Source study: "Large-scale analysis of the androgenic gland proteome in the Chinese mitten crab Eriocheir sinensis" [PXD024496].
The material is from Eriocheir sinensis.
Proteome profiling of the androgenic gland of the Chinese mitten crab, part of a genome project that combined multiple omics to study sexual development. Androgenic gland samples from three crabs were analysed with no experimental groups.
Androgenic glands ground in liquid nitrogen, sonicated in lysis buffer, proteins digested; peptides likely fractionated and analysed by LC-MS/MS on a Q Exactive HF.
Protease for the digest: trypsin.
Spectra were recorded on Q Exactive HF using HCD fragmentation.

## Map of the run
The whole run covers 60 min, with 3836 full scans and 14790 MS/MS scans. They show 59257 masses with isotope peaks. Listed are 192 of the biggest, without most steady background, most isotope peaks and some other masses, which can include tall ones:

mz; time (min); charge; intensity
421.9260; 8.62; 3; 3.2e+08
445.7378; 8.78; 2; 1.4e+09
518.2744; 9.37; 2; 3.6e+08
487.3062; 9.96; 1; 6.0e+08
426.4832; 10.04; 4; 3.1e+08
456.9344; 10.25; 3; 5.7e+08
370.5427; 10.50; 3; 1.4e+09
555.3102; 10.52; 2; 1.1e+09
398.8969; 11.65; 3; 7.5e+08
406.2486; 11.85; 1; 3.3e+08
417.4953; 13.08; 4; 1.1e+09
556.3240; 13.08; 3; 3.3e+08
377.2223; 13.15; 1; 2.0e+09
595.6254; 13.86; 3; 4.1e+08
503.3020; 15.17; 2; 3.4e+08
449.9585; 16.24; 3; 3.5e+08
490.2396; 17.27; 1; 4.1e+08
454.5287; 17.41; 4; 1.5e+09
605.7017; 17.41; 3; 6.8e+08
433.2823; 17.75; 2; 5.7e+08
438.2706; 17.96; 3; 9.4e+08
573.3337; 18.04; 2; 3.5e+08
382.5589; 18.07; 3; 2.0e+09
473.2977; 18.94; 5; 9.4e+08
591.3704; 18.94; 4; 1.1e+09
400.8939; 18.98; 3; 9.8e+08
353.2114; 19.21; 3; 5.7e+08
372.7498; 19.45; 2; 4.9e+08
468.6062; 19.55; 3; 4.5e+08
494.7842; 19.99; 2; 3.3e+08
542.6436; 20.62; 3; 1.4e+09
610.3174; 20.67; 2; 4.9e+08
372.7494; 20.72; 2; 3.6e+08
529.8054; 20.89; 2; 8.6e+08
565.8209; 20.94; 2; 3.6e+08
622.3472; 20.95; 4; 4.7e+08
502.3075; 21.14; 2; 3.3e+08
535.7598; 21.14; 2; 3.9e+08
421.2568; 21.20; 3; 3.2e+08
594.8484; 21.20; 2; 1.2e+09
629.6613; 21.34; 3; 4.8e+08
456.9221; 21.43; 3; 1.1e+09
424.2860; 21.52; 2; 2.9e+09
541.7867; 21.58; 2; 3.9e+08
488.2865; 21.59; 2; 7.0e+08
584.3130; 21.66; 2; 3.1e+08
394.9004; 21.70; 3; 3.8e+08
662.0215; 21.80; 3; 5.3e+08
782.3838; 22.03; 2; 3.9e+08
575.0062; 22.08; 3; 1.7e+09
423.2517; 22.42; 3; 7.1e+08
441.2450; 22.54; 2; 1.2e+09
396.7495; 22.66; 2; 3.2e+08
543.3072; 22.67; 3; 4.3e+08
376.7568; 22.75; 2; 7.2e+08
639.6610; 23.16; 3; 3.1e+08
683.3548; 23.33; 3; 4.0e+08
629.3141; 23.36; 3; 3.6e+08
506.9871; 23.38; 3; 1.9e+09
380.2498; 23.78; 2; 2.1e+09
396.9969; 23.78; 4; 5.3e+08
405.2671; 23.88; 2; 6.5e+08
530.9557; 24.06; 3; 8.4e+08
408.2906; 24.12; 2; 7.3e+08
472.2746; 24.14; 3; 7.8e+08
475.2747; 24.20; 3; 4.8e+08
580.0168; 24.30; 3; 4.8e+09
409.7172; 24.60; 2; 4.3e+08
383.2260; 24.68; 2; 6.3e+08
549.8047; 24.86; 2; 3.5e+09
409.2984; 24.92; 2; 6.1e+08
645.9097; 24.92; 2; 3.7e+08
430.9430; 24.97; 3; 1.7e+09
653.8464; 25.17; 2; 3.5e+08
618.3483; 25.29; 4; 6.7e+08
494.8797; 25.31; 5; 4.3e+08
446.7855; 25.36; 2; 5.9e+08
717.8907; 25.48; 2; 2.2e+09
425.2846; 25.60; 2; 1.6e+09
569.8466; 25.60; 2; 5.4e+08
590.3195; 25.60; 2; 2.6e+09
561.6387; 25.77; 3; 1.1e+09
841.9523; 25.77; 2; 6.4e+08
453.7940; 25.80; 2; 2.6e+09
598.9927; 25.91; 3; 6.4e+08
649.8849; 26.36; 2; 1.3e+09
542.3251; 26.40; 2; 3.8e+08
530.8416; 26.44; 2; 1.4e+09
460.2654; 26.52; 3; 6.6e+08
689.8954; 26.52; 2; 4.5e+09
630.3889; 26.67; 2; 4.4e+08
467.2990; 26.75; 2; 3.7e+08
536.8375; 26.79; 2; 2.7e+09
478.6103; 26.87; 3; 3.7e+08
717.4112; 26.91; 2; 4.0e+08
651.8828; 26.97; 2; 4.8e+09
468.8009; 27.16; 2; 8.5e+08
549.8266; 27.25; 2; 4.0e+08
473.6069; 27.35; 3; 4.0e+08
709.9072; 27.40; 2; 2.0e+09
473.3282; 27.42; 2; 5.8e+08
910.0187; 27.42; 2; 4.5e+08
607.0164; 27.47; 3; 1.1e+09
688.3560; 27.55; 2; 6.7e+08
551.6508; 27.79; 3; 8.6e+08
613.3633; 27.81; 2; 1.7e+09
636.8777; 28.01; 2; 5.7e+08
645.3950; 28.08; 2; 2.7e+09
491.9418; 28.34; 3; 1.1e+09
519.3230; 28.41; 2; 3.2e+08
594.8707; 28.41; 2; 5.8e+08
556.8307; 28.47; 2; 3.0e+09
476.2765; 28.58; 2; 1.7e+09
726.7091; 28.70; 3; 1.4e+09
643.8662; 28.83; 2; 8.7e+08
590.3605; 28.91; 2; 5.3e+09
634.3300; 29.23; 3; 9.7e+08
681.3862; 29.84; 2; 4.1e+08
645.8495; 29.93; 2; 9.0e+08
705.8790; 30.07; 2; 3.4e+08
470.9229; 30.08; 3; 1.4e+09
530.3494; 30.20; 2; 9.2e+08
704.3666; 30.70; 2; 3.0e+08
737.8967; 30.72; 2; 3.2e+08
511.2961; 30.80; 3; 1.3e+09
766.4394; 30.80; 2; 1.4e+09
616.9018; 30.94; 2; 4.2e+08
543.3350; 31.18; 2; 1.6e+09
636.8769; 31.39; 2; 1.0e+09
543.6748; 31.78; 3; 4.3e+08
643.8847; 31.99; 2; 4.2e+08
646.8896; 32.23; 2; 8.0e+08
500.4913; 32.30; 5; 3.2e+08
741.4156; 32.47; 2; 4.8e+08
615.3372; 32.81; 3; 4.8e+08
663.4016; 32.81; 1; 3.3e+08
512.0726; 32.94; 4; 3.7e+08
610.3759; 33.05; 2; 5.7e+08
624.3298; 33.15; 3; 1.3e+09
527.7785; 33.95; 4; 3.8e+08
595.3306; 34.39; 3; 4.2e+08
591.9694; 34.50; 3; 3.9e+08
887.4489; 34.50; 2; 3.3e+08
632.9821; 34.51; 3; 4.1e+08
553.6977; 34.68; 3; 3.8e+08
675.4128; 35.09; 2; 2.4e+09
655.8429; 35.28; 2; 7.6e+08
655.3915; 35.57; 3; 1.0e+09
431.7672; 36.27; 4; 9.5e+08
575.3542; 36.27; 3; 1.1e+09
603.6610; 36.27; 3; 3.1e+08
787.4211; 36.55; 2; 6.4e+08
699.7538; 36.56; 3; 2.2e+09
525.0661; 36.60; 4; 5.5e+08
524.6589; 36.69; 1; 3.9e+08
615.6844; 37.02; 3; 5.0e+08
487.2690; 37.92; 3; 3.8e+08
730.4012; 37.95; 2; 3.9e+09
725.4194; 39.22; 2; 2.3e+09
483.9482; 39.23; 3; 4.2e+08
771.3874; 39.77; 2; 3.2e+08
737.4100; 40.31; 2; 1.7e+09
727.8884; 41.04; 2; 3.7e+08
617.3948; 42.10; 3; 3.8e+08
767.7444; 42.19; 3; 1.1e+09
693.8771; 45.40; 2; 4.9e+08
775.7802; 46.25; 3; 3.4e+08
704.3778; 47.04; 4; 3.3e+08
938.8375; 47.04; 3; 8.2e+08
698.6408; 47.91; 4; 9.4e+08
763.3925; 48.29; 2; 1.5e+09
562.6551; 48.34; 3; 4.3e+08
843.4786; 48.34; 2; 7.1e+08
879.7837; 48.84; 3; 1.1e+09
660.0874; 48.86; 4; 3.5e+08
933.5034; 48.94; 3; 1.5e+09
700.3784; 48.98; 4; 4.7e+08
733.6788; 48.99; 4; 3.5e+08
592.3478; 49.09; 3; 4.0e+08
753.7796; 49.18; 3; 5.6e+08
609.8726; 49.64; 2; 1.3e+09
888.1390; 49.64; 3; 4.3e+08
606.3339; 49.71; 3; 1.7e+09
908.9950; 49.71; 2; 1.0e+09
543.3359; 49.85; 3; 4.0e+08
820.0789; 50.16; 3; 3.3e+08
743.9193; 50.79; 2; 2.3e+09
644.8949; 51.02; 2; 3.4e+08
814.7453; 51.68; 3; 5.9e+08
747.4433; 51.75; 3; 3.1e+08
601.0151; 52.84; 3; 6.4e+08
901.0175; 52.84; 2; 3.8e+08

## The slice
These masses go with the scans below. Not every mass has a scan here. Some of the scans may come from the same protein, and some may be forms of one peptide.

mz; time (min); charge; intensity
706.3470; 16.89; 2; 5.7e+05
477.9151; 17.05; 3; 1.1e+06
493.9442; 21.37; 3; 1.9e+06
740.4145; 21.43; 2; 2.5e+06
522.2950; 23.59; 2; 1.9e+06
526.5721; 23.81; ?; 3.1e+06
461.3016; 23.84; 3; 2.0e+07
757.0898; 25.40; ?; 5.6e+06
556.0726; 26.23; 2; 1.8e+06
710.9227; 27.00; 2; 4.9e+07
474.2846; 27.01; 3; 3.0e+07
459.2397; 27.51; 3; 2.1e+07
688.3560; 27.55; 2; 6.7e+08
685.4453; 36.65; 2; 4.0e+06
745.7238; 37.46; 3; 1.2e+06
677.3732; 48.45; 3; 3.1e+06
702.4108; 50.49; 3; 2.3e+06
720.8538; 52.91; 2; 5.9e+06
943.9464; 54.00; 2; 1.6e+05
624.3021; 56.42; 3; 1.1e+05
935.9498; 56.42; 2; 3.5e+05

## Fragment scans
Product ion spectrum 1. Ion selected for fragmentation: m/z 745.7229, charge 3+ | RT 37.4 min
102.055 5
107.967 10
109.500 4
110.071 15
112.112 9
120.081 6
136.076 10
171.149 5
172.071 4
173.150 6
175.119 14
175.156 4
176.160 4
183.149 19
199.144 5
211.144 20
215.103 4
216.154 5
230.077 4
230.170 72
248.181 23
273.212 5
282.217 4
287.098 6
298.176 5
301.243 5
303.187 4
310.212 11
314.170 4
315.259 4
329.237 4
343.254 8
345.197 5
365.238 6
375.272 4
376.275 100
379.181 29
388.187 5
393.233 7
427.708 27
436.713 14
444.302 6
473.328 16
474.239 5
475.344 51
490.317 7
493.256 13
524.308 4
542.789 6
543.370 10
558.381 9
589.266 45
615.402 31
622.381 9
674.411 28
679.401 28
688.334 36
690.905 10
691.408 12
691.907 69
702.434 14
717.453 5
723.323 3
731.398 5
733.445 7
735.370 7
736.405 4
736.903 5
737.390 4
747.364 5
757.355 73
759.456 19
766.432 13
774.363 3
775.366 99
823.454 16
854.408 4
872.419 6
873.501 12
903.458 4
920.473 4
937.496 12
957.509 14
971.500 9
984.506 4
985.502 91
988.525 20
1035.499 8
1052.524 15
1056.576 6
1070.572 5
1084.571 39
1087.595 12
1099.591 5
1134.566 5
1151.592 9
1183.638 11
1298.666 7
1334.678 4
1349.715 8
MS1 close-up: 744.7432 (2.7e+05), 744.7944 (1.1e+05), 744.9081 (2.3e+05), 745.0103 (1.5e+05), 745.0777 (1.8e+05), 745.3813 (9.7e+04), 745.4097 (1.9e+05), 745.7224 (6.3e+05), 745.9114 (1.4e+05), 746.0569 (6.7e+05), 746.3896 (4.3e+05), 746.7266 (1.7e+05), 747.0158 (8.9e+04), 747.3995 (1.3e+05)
Suggested sequence: (tmt)-DEDVSPLVVDNGSGM(ox)VK(tmt) 99%
Source protein: Skeletal muscle actin 1 (ActSK1, A0A0B5J9E4, Eriocheir sinensis)
Assignments: Imm-E 102.055, internal VV-CO 171.149, internal NG 172.071, internal PL-CO 183.149, internal VV 199.144, internal PL 211.144, internal DV 215.103, internal DN 230.077, intact tag 230.170, internal DNG 287.098, internal SPL 298.176, internal PLV 310.212, internal VVD 314.170, b1 345.197, y1 376.275, b2 474.239, y2 475.344, internal PLVVD 524.308, y3-CH4SO 558.381, b3 589.266, y4-CH4SO 615.402, y3 622.381, y4 679.401, b4 688.334, y5-CH4SO 702.434, b5-H2O 757.355, y6-CH4SO 759.456, y5 766.432, b5 775.366, y6 823.454, b6-H2O 854.408, b6 872.419, y7-CH4SO 873.501, y7-NH3 920.473, y7 937.496, a7 957.509, b7 985.502, y8-CH4SO 988.525, y8-NH3 1035.499, y8 1052.524, a8 1056.576, b8 1084.571, y9-CH4SO 1087.595, y9-NH3 1134.566, y9 1151.592, b9 1183.638, b10 1298.666

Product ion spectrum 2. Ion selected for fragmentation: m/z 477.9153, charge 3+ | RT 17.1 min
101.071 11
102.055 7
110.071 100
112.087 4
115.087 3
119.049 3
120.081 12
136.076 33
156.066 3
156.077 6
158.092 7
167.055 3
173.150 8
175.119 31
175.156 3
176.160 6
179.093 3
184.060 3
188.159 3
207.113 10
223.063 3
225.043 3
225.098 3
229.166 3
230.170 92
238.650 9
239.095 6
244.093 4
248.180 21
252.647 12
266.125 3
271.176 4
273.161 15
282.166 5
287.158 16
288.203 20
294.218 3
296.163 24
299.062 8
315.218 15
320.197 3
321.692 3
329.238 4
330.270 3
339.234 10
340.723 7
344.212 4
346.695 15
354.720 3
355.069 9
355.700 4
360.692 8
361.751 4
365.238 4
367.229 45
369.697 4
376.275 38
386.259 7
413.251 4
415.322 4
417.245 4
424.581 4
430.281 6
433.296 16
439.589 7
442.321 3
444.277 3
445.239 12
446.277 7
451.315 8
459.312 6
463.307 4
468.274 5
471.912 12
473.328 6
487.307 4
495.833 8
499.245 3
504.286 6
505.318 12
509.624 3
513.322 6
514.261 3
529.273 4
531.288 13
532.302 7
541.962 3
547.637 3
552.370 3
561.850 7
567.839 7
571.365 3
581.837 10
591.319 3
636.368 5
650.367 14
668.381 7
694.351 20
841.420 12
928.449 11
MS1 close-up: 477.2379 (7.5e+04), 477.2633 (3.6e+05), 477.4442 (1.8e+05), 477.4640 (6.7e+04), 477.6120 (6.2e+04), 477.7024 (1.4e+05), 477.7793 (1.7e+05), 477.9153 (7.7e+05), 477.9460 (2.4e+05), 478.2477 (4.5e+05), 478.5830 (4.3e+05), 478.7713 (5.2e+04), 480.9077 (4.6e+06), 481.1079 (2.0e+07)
Suggested sequence: (tmt)-HHSFYNELR 99%
Source protein: Skeletal muscle actin 1 (ActSK1, A0A0B5J9E4, Eriocheir sinensis)
Assignments: Imm-E 102.055, Imm-H 110.071, Imm-R-NH3 112.087, Imm-F 120.081, Imm-Y 136.076, y1-NH3 158.092, y1 175.119, internal HS 225.098, intact tag 230.170, internal NE 244.093, b2(2+) 252.647, y2-NH3 271.176, b3-H2O(2+) 287.158, y2 288.203, b3(2+) 296.163, a1 339.234, b4-H2O(2+) 360.692, b1 367.229, b4(2+) 369.697, y3 417.245, precursor-H2O(3+) 471.912, b6-H2O(2+) 499.245, b2 504.286, y4-NH3 514.261, y4 531.288, b3 591.319, y5 694.351, y6 841.420, y7 928.449

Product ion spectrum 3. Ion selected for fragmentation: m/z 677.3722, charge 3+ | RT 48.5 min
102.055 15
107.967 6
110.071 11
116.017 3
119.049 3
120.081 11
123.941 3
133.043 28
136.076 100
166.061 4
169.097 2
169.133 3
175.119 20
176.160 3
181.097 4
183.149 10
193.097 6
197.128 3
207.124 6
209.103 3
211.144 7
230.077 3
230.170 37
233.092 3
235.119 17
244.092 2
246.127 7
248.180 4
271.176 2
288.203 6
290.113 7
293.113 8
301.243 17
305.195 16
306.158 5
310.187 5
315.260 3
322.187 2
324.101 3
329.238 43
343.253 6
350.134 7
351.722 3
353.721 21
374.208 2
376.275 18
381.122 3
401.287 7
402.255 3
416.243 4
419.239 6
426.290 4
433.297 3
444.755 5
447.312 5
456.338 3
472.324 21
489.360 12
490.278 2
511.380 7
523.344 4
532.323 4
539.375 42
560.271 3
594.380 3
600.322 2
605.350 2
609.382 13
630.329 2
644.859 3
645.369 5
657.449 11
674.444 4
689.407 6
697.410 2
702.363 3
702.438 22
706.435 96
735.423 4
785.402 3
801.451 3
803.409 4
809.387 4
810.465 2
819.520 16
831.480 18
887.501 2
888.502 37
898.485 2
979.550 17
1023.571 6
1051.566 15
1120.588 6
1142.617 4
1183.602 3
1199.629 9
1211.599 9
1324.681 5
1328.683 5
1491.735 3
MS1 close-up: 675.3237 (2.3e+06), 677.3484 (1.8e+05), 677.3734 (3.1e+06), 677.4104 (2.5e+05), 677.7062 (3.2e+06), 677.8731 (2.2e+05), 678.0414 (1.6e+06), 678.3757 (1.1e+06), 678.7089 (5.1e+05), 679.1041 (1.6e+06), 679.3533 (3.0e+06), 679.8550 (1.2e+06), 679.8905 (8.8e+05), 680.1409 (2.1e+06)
Suggested sequence: (tmt)-VPIYEGYC(cam)LPHAILR 99%
Source protein: Skeletal muscle actin 1 (ActSK1, A0A0B5J9E4, Eriocheir sinensis)
Assignments: Imm-E 102.055, Imm-H 110.071, Imm-C(cam) 133.043, Imm-Y 136.076, y1 175.119, internal PI-CO 183.149, internal PH-CO 207.124, internal HA 209.103, internal PI 211.144, intact tag 230.170, internal PH 235.119, y2-NH3 271.176, y2 288.203, internal YE 293.113, a1 301.243, y5(2+) 305.195, internal PHA 306.158, internal HAI 322.187, internal YC(cam) 324.101, b1 329.238, internal YEG 350.134, y6(2+) 353.721, internal PIY 374.208, internal GYC(cam) 381.122, y3 401.287, internal LPHA 419.239, b2 426.290, y4 472.324, y8(2+) 490.278, a3 511.380, internal PHAIL 532.323, b3 539.375, internal PIYEG 560.271, y10(2+) 600.322, y5 609.382, a4 674.444, y6-NH3 689.407, b4 702.438, y6 706.435, y7 819.520, b5 831.480, b6 888.502, y8 979.550, a7 1023.571, b7 1051.566, y9 1142.617, a8 1183.602, y10 1199.629, b8 1211.599, b9 1324.681, y11 1328.683, y12 1491.735

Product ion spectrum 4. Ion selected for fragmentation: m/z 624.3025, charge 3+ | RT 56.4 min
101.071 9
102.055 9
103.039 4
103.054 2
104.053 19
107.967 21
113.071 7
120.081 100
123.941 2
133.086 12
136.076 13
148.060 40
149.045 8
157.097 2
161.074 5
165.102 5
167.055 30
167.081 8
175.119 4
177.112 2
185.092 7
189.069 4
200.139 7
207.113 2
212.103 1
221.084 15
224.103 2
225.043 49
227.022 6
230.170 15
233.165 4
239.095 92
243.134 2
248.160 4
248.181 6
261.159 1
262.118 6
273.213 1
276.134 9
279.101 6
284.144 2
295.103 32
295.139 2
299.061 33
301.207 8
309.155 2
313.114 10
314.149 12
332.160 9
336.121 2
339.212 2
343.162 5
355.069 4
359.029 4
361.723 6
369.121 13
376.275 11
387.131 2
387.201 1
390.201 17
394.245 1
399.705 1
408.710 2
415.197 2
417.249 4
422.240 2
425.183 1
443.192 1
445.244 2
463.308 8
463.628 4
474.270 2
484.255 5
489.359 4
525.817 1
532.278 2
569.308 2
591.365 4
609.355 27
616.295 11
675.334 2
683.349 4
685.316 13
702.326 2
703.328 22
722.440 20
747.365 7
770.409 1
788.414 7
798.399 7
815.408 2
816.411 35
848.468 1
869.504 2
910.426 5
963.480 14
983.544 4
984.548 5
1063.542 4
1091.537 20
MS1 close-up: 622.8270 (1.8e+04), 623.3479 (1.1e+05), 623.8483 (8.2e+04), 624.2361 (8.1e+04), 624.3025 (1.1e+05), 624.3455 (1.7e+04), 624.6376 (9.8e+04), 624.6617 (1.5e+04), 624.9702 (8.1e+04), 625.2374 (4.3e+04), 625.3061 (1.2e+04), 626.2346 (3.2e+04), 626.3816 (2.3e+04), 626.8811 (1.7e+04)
Suggested sequence: (tmt)-C(cam)PESLFQPSFLGME 99%
Source protein: Skeletal muscle actin 1 (ActSK1, A0A0B5J9E4, Eriocheir sinensis)
Assignments: Imm-Q 101.071, Imm-E 102.055, Imm-M 104.053, Imm-F 120.081, y1 148.060, intact tag 230.170, y2 279.101, internal PSF-H2O 314.149, internal PSF 332.160, y3 336.121, b1 390.201, internal PSFL 445.244, b3 616.295, a4 675.334, b4-H2O 685.316, b4 703.328, a5 788.414, b5-H2O 798.399, b5 816.411, b6 963.480, a7 1063.542, b7 1091.537

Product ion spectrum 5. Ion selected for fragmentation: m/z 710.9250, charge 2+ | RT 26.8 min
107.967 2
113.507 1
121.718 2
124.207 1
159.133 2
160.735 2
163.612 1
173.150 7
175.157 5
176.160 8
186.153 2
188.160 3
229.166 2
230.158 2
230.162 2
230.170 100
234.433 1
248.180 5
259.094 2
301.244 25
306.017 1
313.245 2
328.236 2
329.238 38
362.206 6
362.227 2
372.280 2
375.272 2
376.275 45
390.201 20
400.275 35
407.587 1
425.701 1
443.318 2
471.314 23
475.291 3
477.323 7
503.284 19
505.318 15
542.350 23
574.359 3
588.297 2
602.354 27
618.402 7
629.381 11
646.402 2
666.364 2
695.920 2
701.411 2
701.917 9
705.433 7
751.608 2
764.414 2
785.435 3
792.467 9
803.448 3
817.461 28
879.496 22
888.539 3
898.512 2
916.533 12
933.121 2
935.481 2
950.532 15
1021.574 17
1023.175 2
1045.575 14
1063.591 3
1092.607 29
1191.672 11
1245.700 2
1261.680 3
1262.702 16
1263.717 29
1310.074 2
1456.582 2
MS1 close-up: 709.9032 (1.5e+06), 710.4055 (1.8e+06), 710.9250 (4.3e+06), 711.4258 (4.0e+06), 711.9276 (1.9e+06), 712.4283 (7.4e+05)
Suggested sequence: (tmt)-VAAASSSLEK(tmt) 99%
Source protein: Skeletal muscle actin 1 (ActSK1, A0A0B5J9E4, Eriocheir sinensis)
Assignments: intact tag 230.170, a1 301.244, b1 329.238, a2 372.280, y1 376.275, b2 400.275, a3 443.318, b3 471.314, y2 505.318, b4 542.350, y3 618.402, b5 629.381, precursor-H2O(2+) 701.917, y4 705.433, b7-H2O 785.435, y5 792.467, b7 803.448, y6 879.496, a8 888.539, b8-H2O 898.512, b8 916.533, y7 950.532, y8 1021.574, b9 1045.575, y9 1092.607

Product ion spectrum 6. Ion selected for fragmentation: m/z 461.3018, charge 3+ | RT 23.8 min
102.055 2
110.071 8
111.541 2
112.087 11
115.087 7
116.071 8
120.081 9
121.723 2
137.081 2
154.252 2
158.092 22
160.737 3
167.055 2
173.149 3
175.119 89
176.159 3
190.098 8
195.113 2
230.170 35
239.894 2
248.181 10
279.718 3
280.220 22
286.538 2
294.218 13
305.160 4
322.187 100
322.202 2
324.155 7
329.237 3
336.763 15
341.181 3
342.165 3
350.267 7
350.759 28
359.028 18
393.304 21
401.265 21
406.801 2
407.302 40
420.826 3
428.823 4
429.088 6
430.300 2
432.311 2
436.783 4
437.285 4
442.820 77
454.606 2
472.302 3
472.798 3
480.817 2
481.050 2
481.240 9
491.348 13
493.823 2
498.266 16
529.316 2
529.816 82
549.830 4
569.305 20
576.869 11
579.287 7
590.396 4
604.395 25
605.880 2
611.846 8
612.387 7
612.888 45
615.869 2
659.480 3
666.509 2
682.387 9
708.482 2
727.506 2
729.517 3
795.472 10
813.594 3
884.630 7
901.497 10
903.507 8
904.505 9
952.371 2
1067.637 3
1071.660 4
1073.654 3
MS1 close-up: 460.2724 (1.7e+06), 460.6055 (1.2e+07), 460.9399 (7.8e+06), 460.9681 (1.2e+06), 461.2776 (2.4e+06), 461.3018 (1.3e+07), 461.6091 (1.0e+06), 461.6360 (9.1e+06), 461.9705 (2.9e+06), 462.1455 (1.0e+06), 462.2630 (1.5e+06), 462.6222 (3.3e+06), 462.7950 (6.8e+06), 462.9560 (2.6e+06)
Suggested sequence: (tmt)-K(tmt)IIAPPER 99%
Source protein: Skeletal muscle actin 1 (ActSK1, A0A0B5J9E4, Eriocheir sinensis)
Assignments: Imm-E 102.055, Imm-R-NH3 112.087, y1-NH3 158.092, y1 175.119, intact tag 230.170, b1(2+) 294.218, internal PPE 324.155, b2(2+) 350.759, b3(2+) 407.302, b4(2+) 442.820, y4-NH3 481.240, b5(2+) 491.348, y4 498.266, y5 569.305, b7(2+) 604.395, y6 682.387, y7 795.472, b3 813.594, b4 884.630

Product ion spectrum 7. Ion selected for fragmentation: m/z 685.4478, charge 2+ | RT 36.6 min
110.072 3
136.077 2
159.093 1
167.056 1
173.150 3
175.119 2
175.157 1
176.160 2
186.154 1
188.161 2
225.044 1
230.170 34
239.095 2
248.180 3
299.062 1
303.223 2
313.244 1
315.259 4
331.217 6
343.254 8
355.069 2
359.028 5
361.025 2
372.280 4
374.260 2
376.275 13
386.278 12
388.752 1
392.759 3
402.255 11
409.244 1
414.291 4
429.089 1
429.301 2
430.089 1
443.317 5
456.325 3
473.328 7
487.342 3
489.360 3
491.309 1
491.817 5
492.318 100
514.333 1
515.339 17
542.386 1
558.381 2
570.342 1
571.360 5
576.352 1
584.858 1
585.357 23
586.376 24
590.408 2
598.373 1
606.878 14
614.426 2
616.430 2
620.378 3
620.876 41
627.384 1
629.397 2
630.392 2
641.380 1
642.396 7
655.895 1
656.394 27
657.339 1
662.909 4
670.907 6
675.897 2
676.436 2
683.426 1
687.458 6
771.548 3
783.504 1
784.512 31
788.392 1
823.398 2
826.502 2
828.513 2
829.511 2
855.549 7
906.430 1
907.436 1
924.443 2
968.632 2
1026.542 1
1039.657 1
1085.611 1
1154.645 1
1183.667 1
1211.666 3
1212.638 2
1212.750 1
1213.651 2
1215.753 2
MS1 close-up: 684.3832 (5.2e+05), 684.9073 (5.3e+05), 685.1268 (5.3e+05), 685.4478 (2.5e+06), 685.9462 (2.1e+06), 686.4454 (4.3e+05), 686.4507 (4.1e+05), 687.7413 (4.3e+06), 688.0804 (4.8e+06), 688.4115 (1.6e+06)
Suggested sequence: (tmt)-TALAPPTIK(tmt) 90%
Source protein: Skeletal muscle actin 1 (ActSK1, A0A0B5J9E4, Eriocheir sinensis)
Assignments: intact tag 230.170, a1 303.223, b1 331.217, a2 374.260, y1 376.275, y5(2+) 392.759, b2 402.255, internal PPTI 409.244, a3 487.342, y2 489.360, b3 515.339, a4 558.381, b4 586.376, y3 590.408, precursor-H2O(2+) 676.436, b5 683.426, y4 687.458, y5 784.512, y6 855.549, y7 968.632

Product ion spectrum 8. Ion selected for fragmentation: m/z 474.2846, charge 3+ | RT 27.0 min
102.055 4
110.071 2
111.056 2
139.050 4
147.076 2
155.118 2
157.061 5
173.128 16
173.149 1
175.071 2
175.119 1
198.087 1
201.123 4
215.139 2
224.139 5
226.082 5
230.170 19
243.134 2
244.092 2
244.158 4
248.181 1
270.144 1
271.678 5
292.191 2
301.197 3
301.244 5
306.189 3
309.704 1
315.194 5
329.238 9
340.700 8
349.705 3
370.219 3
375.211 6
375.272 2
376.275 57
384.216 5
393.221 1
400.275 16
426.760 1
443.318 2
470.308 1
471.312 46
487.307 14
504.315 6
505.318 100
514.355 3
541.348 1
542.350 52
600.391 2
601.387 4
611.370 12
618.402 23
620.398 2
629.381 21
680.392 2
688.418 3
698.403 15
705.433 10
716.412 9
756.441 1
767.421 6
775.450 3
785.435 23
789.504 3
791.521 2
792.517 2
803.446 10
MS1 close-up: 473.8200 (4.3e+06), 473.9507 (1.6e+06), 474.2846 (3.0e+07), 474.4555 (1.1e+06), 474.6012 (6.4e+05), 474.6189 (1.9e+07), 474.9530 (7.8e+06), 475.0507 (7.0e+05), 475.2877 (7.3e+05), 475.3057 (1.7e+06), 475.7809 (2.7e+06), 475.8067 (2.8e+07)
The same neutral mass as scan 5, at another charge and at about the same time. Recurring here: scan 5's b3, b4, b5, b7, y1, y2, y3 and y4.
Suggested sequence: (tmt)-VAAASSSLEK(tmt) 99%
Source protein: Skeletal muscle actin 1 (ActSK1, A0A0B5J9E4, Eriocheir sinensis)
Assignments: Imm-E 102.055, internal SS-CO 147.076, internal SS-H2O 157.061, internal SL-CO 173.128, internal SS 175.071, internal SL 201.123, internal LE-CO 215.139, intact tag 230.170, internal LE 243.134, y2-H2O(2+) 244.158, a1 301.244, y3(2+) 309.704, b1 329.238, y1 376.275, b2 400.275, a3 443.318, b3 471.312, y2-H2O 487.307, y2 505.318, a4 514.355, b4 542.350, y3-H2O 600.391, a5 601.387, b5-H2O 611.370, y3 618.402, b5 629.381, a6 688.418, b6-H2O 698.403, y4 705.433, b6 716.412, a7 775.450, b7-H2O 785.435, b7 803.446

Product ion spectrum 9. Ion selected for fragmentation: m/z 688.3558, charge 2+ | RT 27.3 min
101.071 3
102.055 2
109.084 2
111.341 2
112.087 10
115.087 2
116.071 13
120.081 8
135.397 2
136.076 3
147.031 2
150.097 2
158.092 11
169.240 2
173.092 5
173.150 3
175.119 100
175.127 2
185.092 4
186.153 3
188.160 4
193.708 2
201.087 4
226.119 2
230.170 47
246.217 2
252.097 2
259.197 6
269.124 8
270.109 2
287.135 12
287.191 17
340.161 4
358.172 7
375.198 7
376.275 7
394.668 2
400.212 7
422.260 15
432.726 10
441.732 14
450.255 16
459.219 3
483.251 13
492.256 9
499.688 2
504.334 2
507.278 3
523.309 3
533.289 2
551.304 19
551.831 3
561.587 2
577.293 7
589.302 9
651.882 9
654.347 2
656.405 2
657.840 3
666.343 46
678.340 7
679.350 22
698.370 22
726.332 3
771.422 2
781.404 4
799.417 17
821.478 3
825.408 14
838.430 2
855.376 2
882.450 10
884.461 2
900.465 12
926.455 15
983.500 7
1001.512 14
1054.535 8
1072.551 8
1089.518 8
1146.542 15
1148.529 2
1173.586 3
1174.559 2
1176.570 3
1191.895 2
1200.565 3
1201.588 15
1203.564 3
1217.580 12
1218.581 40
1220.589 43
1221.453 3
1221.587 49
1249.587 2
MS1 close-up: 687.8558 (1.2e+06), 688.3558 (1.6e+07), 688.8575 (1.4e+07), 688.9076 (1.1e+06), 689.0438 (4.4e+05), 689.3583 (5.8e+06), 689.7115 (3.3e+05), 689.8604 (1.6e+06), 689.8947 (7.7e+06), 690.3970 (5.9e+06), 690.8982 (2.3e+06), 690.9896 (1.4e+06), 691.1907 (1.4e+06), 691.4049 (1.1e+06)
Suggested sequence: (tmt)-GYTFTTTAER 99%
Source protein: a variant or close relative of Skeletal muscle actin 1 (ActSK1, A0A0B5J9E4, Eriocheir sinensis)
Assignments: Imm-E 102.055, Imm-R-NH3 112.087, Imm-F 120.081, Imm-Y 136.076, y1-NH3 158.092, internal TA 173.092, y1 175.119, internal AE 201.087, intact tag 230.170, a1 259.197, y2-NH3 287.135, b1 287.191, y3-NH3 358.172, y3 375.198, a2 422.260, b2 450.255, y4-NH3 459.219, a3 523.309, b3-H2O 533.289, b3 551.304, y5 577.293, y6 678.340, precursor-H2O(2+) 679.350, b4 698.370, a5 771.422, b5-H2O 781.404, b5 799.417, y7 825.408, b6-H2O 882.450, b6 900.465, y8 926.455, b7-H2O 983.500, b7 1001.512, b8-H2O 1054.535, b8 1072.551, y9 1089.518, b9 1201.588

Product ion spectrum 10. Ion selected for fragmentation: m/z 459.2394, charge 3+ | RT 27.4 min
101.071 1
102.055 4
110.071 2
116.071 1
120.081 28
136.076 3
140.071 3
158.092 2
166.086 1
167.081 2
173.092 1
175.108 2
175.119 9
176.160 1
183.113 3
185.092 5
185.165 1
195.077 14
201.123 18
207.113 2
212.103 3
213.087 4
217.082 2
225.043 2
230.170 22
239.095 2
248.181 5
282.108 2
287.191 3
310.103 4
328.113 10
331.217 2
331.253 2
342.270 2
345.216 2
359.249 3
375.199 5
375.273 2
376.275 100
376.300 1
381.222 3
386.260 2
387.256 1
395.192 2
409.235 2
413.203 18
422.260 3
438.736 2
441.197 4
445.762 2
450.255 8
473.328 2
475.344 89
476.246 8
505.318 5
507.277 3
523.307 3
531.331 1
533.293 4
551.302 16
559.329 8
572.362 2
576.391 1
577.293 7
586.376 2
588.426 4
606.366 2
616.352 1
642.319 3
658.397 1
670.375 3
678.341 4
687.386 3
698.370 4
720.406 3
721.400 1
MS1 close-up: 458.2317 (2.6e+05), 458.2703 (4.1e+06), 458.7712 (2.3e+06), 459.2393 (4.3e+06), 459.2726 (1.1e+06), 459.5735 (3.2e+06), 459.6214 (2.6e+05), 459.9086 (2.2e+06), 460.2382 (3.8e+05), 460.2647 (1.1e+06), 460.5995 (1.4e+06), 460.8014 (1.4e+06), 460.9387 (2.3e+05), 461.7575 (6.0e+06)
The same neutral mass as scan 9, at another charge and at about the same time. Recurring here: scan 9's b1, b2, b3, b4, y1, y3, y5 and y6.
Suggested sequence: (tmt)-GYTFTTTAER 99%
Source protein: a variant or close relative of Skeletal muscle actin 1 (ActSK1, A0A0B5J9E4, Eriocheir sinensis)
Assignments: Imm-E 102.055, Imm-F 120.081, Imm-Y 136.076, y1-NH3 158.092, y1 175.119, intact tag 230.170, b1 287.191, y3 375.199, a2 422.260, b2 450.255, y4 476.246, a3 523.307, b3-H2O 533.293, b3 551.302, y5 577.293, a4 670.375, y6 678.341, b4 698.370

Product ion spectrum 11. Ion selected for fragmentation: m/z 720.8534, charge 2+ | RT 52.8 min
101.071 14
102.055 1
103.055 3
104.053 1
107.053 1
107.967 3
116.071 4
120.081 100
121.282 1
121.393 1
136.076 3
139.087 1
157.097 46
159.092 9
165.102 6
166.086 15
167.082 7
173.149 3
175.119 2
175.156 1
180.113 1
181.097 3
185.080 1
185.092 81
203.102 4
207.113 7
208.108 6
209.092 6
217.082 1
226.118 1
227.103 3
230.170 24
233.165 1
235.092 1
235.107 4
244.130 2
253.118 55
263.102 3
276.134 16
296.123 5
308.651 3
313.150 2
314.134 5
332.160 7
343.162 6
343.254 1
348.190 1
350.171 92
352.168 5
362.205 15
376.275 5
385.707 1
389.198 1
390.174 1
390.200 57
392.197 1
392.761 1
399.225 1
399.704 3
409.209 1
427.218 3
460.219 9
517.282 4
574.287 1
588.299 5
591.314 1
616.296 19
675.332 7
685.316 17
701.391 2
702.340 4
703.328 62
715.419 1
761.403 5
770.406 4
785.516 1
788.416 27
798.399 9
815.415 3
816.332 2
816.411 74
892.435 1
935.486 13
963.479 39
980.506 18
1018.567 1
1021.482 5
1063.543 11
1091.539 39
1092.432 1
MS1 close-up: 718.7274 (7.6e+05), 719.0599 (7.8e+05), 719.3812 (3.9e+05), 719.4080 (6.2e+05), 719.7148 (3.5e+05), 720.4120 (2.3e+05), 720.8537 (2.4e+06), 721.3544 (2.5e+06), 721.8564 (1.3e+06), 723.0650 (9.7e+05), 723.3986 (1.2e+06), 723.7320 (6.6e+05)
Against scan 4, the neutral mass is about 430.19 Da lighter. The peaks in common include that scan's b1, b3, b4, b5, b6 and b7.
Suggested sequence: (tmt)-C(cam)PESLFQPSF 99%
Source protein: Skeletal muscle actin 1 (ActSK1, A0A0B5J9E4, Eriocheir sinensis)
Assignments: Imm-Q 101.071, Imm-E 102.055, Imm-F 120.081, internal PS-CO 157.097, y1 166.086, internal PS-H2O 167.082, internal PS 185.092, internal PE-H2O 209.092, internal ES 217.082, internal QP 226.118, internal PE 227.103, intact tag 230.170, y2-H2O 235.107, y2 253.118, internal FQ 276.134, internal PES-H2O 296.123, internal QPS 313.150, internal PES 314.134, y3-H2O 332.160, internal SLF 348.190, y3 350.171, a1 362.205, b1 390.200, internal PESL 427.218, y4-H2O 460.219, internal PESLF 574.287, a3 588.299, b3 616.296, a4 675.332, b4-H2O 685.316, internal PESLFQ 702.340, b4 703.328, a5 788.416, b5-H2O 798.399, b5 816.411, a6 935.486, b6 963.479, a7 1063.543, b7 1091.539

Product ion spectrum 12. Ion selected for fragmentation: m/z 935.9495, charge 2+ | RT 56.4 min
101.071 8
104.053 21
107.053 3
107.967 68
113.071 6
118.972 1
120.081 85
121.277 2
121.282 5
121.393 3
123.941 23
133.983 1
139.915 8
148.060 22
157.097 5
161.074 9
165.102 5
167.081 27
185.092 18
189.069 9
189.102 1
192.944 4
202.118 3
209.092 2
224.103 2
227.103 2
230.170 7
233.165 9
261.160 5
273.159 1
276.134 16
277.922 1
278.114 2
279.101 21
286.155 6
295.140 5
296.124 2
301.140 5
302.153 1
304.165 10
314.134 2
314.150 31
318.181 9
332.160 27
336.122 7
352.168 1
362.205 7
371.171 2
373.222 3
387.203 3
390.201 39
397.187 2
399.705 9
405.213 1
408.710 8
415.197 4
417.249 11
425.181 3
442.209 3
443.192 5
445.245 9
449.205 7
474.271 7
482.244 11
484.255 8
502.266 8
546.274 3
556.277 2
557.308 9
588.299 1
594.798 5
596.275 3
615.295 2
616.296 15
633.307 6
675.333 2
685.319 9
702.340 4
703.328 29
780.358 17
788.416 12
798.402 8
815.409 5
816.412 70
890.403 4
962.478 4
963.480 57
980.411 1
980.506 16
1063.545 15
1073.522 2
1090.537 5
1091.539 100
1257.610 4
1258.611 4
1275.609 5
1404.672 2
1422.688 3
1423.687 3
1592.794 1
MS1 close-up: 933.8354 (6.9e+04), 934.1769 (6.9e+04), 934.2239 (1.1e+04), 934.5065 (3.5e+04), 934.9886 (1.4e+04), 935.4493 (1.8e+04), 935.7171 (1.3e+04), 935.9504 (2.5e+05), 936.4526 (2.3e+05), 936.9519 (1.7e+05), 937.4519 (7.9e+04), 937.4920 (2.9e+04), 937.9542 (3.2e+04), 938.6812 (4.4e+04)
Same neutral mass as scan 4, in a different charge state and at about the same time. Recurring here: that scan's b3, b4, b5, b6, b7, y1, y2 and y3.
Suggested sequence: (tmt)-C(cam)PESLFQPSFLGME 99%
Source protein: Skeletal muscle actin 1 (ActSK1, A0A0B5J9E4, Eriocheir sinensis)
Assignments: Imm-Q 101.071, Imm-M 104.053, Imm-F 120.081, y1 148.060, internal PS-CO 157.097, internal GM-CO 161.074, internal PS-H2O 167.081, internal PS 185.092, internal GM 189.069, internal PE-H2O 209.092, internal PE 227.103, intact tag 230.170, internal LF-CO 233.165, internal LF 261.160, internal FQ 276.134, y2 279.101, internal PES-H2O 296.124, internal LGM 302.153, internal PES 314.134, internal PSF-H2O 314.150, internal FLG 318.181, internal PSF 332.160, y3 336.122, a1 362.205, b1 390.201, internal SFLG 405.213, internal PSFL 445.245, y4 449.205, internal PSFLG 502.266, a3 588.299, y5 596.275, b3 616.296, internal PSFLGM 633.307, a4 675.333, b4-H2O 685.319, internal PESLFQ 702.340, b4 703.328, y7 780.358, a5 788.416, b5-H2O 798.402, b5 816.412, y8-H2O 890.403, b6 963.480, a7 1063.545, b7-H2O 1073.522, b7 1091.539, b9-H2O 1257.610, b9-H2O M+1 1258.611, b10-H2O 1404.672, b10 1422.688, b10 M+1 1423.687, b12 1592.794

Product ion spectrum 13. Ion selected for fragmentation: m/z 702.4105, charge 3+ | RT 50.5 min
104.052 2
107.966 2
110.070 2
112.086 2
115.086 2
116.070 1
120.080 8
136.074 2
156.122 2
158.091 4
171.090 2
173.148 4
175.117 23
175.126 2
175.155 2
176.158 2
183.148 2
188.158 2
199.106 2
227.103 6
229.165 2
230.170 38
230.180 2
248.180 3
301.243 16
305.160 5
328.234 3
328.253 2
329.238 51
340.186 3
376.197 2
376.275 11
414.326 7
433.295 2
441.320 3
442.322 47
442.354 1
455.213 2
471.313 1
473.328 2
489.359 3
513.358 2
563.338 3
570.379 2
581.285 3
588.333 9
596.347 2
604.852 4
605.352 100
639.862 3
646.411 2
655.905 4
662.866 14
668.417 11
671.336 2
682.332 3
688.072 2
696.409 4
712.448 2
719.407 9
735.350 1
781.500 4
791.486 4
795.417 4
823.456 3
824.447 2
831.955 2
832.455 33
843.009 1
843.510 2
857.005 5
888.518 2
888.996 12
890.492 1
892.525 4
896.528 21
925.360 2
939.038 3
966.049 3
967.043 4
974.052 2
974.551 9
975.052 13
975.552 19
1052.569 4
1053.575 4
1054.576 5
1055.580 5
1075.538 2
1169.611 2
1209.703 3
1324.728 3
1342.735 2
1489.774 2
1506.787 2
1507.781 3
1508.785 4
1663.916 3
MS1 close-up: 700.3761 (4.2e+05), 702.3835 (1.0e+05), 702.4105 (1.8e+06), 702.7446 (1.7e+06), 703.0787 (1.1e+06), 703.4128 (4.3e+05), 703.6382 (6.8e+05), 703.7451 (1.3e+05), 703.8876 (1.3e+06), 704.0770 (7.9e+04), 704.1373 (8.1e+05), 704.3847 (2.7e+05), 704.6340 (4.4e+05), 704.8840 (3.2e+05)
Suggested sequence: unassigned

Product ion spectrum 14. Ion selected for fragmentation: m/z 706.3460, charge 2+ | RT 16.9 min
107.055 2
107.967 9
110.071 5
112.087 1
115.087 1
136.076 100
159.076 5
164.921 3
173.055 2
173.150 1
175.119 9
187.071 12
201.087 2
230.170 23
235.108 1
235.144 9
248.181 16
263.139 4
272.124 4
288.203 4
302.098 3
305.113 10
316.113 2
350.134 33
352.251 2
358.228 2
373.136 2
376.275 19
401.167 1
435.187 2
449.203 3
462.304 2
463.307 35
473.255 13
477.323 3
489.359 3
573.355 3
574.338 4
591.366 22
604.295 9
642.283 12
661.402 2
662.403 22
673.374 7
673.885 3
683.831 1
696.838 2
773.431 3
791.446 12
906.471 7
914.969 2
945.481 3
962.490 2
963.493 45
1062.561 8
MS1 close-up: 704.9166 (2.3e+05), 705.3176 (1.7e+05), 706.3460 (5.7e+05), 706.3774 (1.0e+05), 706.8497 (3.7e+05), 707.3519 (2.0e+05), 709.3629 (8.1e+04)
Suggested sequence: DAYVGDEAQSK(tmt) 99%
Source protein: Skeletal muscle actin 1 (ActSK1, A0A0B5J9E4, Eriocheir sinensis)
Assignments: Imm-Y 136.076, a2 159.076, internal GD 173.055, b2 187.071, internal EA 201.087, intact tag 230.170, internal AY 235.108, internal YV-CO 235.144, internal YV 263.139, internal VGD 272.124, internal GDE 302.098, internal DEA 316.113, b3 350.134, internal GDEA 373.136, y1 376.275, internal VGDE 401.167, internal YVGD 435.187, b4 449.203, y2 463.307, y3-H2O 573.355, y3-NH3 574.338, y3 591.366, y4 662.403, y5-H2O 773.431, y5 791.446, y6 906.471, y7-H2O 945.481, y7 963.493, y8 1062.561

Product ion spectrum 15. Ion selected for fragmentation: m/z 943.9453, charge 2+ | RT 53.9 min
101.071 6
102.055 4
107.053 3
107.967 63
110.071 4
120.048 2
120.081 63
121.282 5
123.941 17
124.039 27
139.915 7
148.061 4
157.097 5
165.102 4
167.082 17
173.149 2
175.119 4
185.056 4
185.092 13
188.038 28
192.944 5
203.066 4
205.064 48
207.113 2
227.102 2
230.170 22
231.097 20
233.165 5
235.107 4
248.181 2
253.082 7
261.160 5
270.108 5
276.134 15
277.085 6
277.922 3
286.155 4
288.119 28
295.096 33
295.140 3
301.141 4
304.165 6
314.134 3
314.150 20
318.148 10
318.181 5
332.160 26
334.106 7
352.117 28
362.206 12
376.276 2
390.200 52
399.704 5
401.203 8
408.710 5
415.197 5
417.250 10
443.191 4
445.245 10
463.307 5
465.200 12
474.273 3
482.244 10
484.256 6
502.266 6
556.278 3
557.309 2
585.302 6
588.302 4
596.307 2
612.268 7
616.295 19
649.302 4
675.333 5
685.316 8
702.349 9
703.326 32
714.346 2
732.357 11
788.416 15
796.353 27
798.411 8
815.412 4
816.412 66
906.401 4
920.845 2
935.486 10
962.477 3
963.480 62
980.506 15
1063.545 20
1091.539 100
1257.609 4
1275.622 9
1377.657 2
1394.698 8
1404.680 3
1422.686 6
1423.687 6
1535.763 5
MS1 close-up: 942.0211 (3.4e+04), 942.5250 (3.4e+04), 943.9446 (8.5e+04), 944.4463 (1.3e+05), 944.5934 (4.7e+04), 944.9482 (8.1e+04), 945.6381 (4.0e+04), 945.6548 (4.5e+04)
Compared with scan 4, the neutral mass is about 15.99 Da heavier. Shared peaks include scan 4's b1, b3, b4, b5, b6, b7 and y1. Moved by the same mass: that scan's y2 to 295.096, y3 to 352.117.
Suggested sequence: (tmt)-C(cam)PESLFQPSFLGM(ox)E 99%
Source protein: Skeletal muscle actin 1 (ActSK1, A0A0B5J9E4, Eriocheir sinensis)
Assignments: Imm-Q 101.071, Imm-E 102.055, Imm-F 120.081, y1 148.061, internal PS-CO 157.097, internal PS-H2O 167.082, internal PS 185.092, internal GM(ox) 205.064, internal SF-CO 207.113, internal PE 227.102, intact tag 230.170, y2-CH4SO 231.097, internal LF-CO 233.165, internal SF 235.107, internal LF 261.160, internal FQ 276.134, y2-H2O 277.085, y3-CH4SO 288.119, y2 295.096, internal PES 314.134, internal PSF-H2O 314.150, internal LGM(ox) 318.148, internal FLG 318.181, internal PSF 332.160, y3-H2O 334.106, y3 352.117, a1 362.206, b1 390.200, y4-CH4SO 401.203, internal PSFL 445.245, y4 465.200, internal PSFLG 502.266, a3 588.302, y5 612.268, b3 616.295, internal PSFLGM(ox) 649.302, a4 675.333, b4-H2O 685.316, internal PESLFQ 702.349, b4 703.326, y7-CH4SO 732.357, a5 788.416, y7 796.353, b5 816.412, y8-H2O 906.401, a6 935.486, b6 963.480, a7 1063.545, b7 1091.539, b9-H2O 1257.609, b9 1275.622, a10 1394.698, b10-H2O 1404.680, b10 1422.686, b10 M+1 1423.687, b11 1535.763

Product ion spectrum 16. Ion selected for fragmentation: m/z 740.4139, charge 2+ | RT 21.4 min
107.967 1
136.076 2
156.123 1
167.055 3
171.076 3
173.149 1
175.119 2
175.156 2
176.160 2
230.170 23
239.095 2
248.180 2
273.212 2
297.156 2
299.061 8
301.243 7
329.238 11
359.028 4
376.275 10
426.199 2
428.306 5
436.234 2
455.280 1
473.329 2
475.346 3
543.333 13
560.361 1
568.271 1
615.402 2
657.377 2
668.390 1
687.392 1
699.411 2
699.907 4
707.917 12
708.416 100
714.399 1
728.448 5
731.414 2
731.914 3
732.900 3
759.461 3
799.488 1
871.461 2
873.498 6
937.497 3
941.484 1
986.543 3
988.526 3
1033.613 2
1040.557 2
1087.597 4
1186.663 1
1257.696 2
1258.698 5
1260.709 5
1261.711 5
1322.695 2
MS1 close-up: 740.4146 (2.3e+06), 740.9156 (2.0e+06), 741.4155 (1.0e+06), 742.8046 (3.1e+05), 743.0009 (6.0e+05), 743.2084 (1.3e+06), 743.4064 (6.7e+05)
Compared with scan 1, this peptide measures about 755.33 Da lighter. The peaks in common include scan 1's y1, y2 and y7. Shifted by that mass: that scan's b8 to 329.238 (b1 here), b9 to 428.306 (b2 here), b10 to 543.333 (b3 here).
Suggested sequence: (tmt)-VVDNGSGM(ox)VK(tmt) 99%
Source protein: Skeletal muscle actin 1 (ActSK1, A0A0B5J9E4, Eriocheir sinensis)
Assignments: intact tag 230.170, a1 301.243, b1 329.238, y1 376.275, b2 428.306, y2 475.346, b3 543.333, y4-CH4SO 615.402, b4 657.377, precursor-CH4SO(2+) 708.416, b5 714.399, precursor-H2O(2+) 731.414, y6-CH4SO 759.461, y7-CH4SO 873.498, y7 937.497, b8-CH4SO 941.484, y8-CH4SO 988.526, b9-CH4SO 1040.557, y9-CH4SO 1087.597

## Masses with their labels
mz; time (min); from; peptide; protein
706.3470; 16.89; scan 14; DAYVGDEAQSK(tmt); ActSK1
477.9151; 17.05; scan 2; (tmt)-HHSFYNELR; ActSK1
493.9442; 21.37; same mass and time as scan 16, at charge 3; (tmt)-VVDNGSGM(ox)VK(tmt); ActSK1
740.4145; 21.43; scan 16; (tmt)-VVDNGSGM(ox)VK(tmt); ActSK1
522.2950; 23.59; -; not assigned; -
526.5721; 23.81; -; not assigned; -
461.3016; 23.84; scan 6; (tmt)-K(tmt)IIAPPER; ActSK1
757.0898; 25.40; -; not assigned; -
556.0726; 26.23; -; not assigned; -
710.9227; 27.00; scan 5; (tmt)-VAAASSSLEK(tmt); ActSK1
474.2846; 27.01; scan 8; (tmt)-VAAASSSLEK(tmt); ActSK1
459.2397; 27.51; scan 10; (tmt)-GYTFTTTAER; a variant or close relative of ActSK1
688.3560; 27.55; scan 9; (tmt)-GYTFTTTAER; a variant or close relative of ActSK1
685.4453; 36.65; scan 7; (tmt)-TALAPPTIK(tmt); ActSK1
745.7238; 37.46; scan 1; (tmt)-DEDVSPLVVDNGSGM(ox)VK(tmt); ActSK1
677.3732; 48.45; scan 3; (tmt)-VPIYEGYC(cam)LPHAILR; ActSK1
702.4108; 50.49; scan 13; not assigned; -
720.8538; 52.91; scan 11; (tmt)-C(cam)PESLFQPSF; ActSK1
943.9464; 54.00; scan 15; (tmt)-C(cam)PESLFQPSFLGM(ox)E; ActSK1
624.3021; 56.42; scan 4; (tmt)-C(cam)PESLFQPSFLGME; ActSK1
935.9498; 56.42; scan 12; (tmt)-C(cam)PESLFQPSFLGME; ActSK1

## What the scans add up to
- Scans 1, 2, 3, 4, 5, 6, 7, 8, 9, 10, 11, 12, 14, 15 and 16: 11 peptides of Skeletal muscle actin 1 (ActSK1, A0A0B5J9E4, Eriocheir sinensis) or of its close relatives.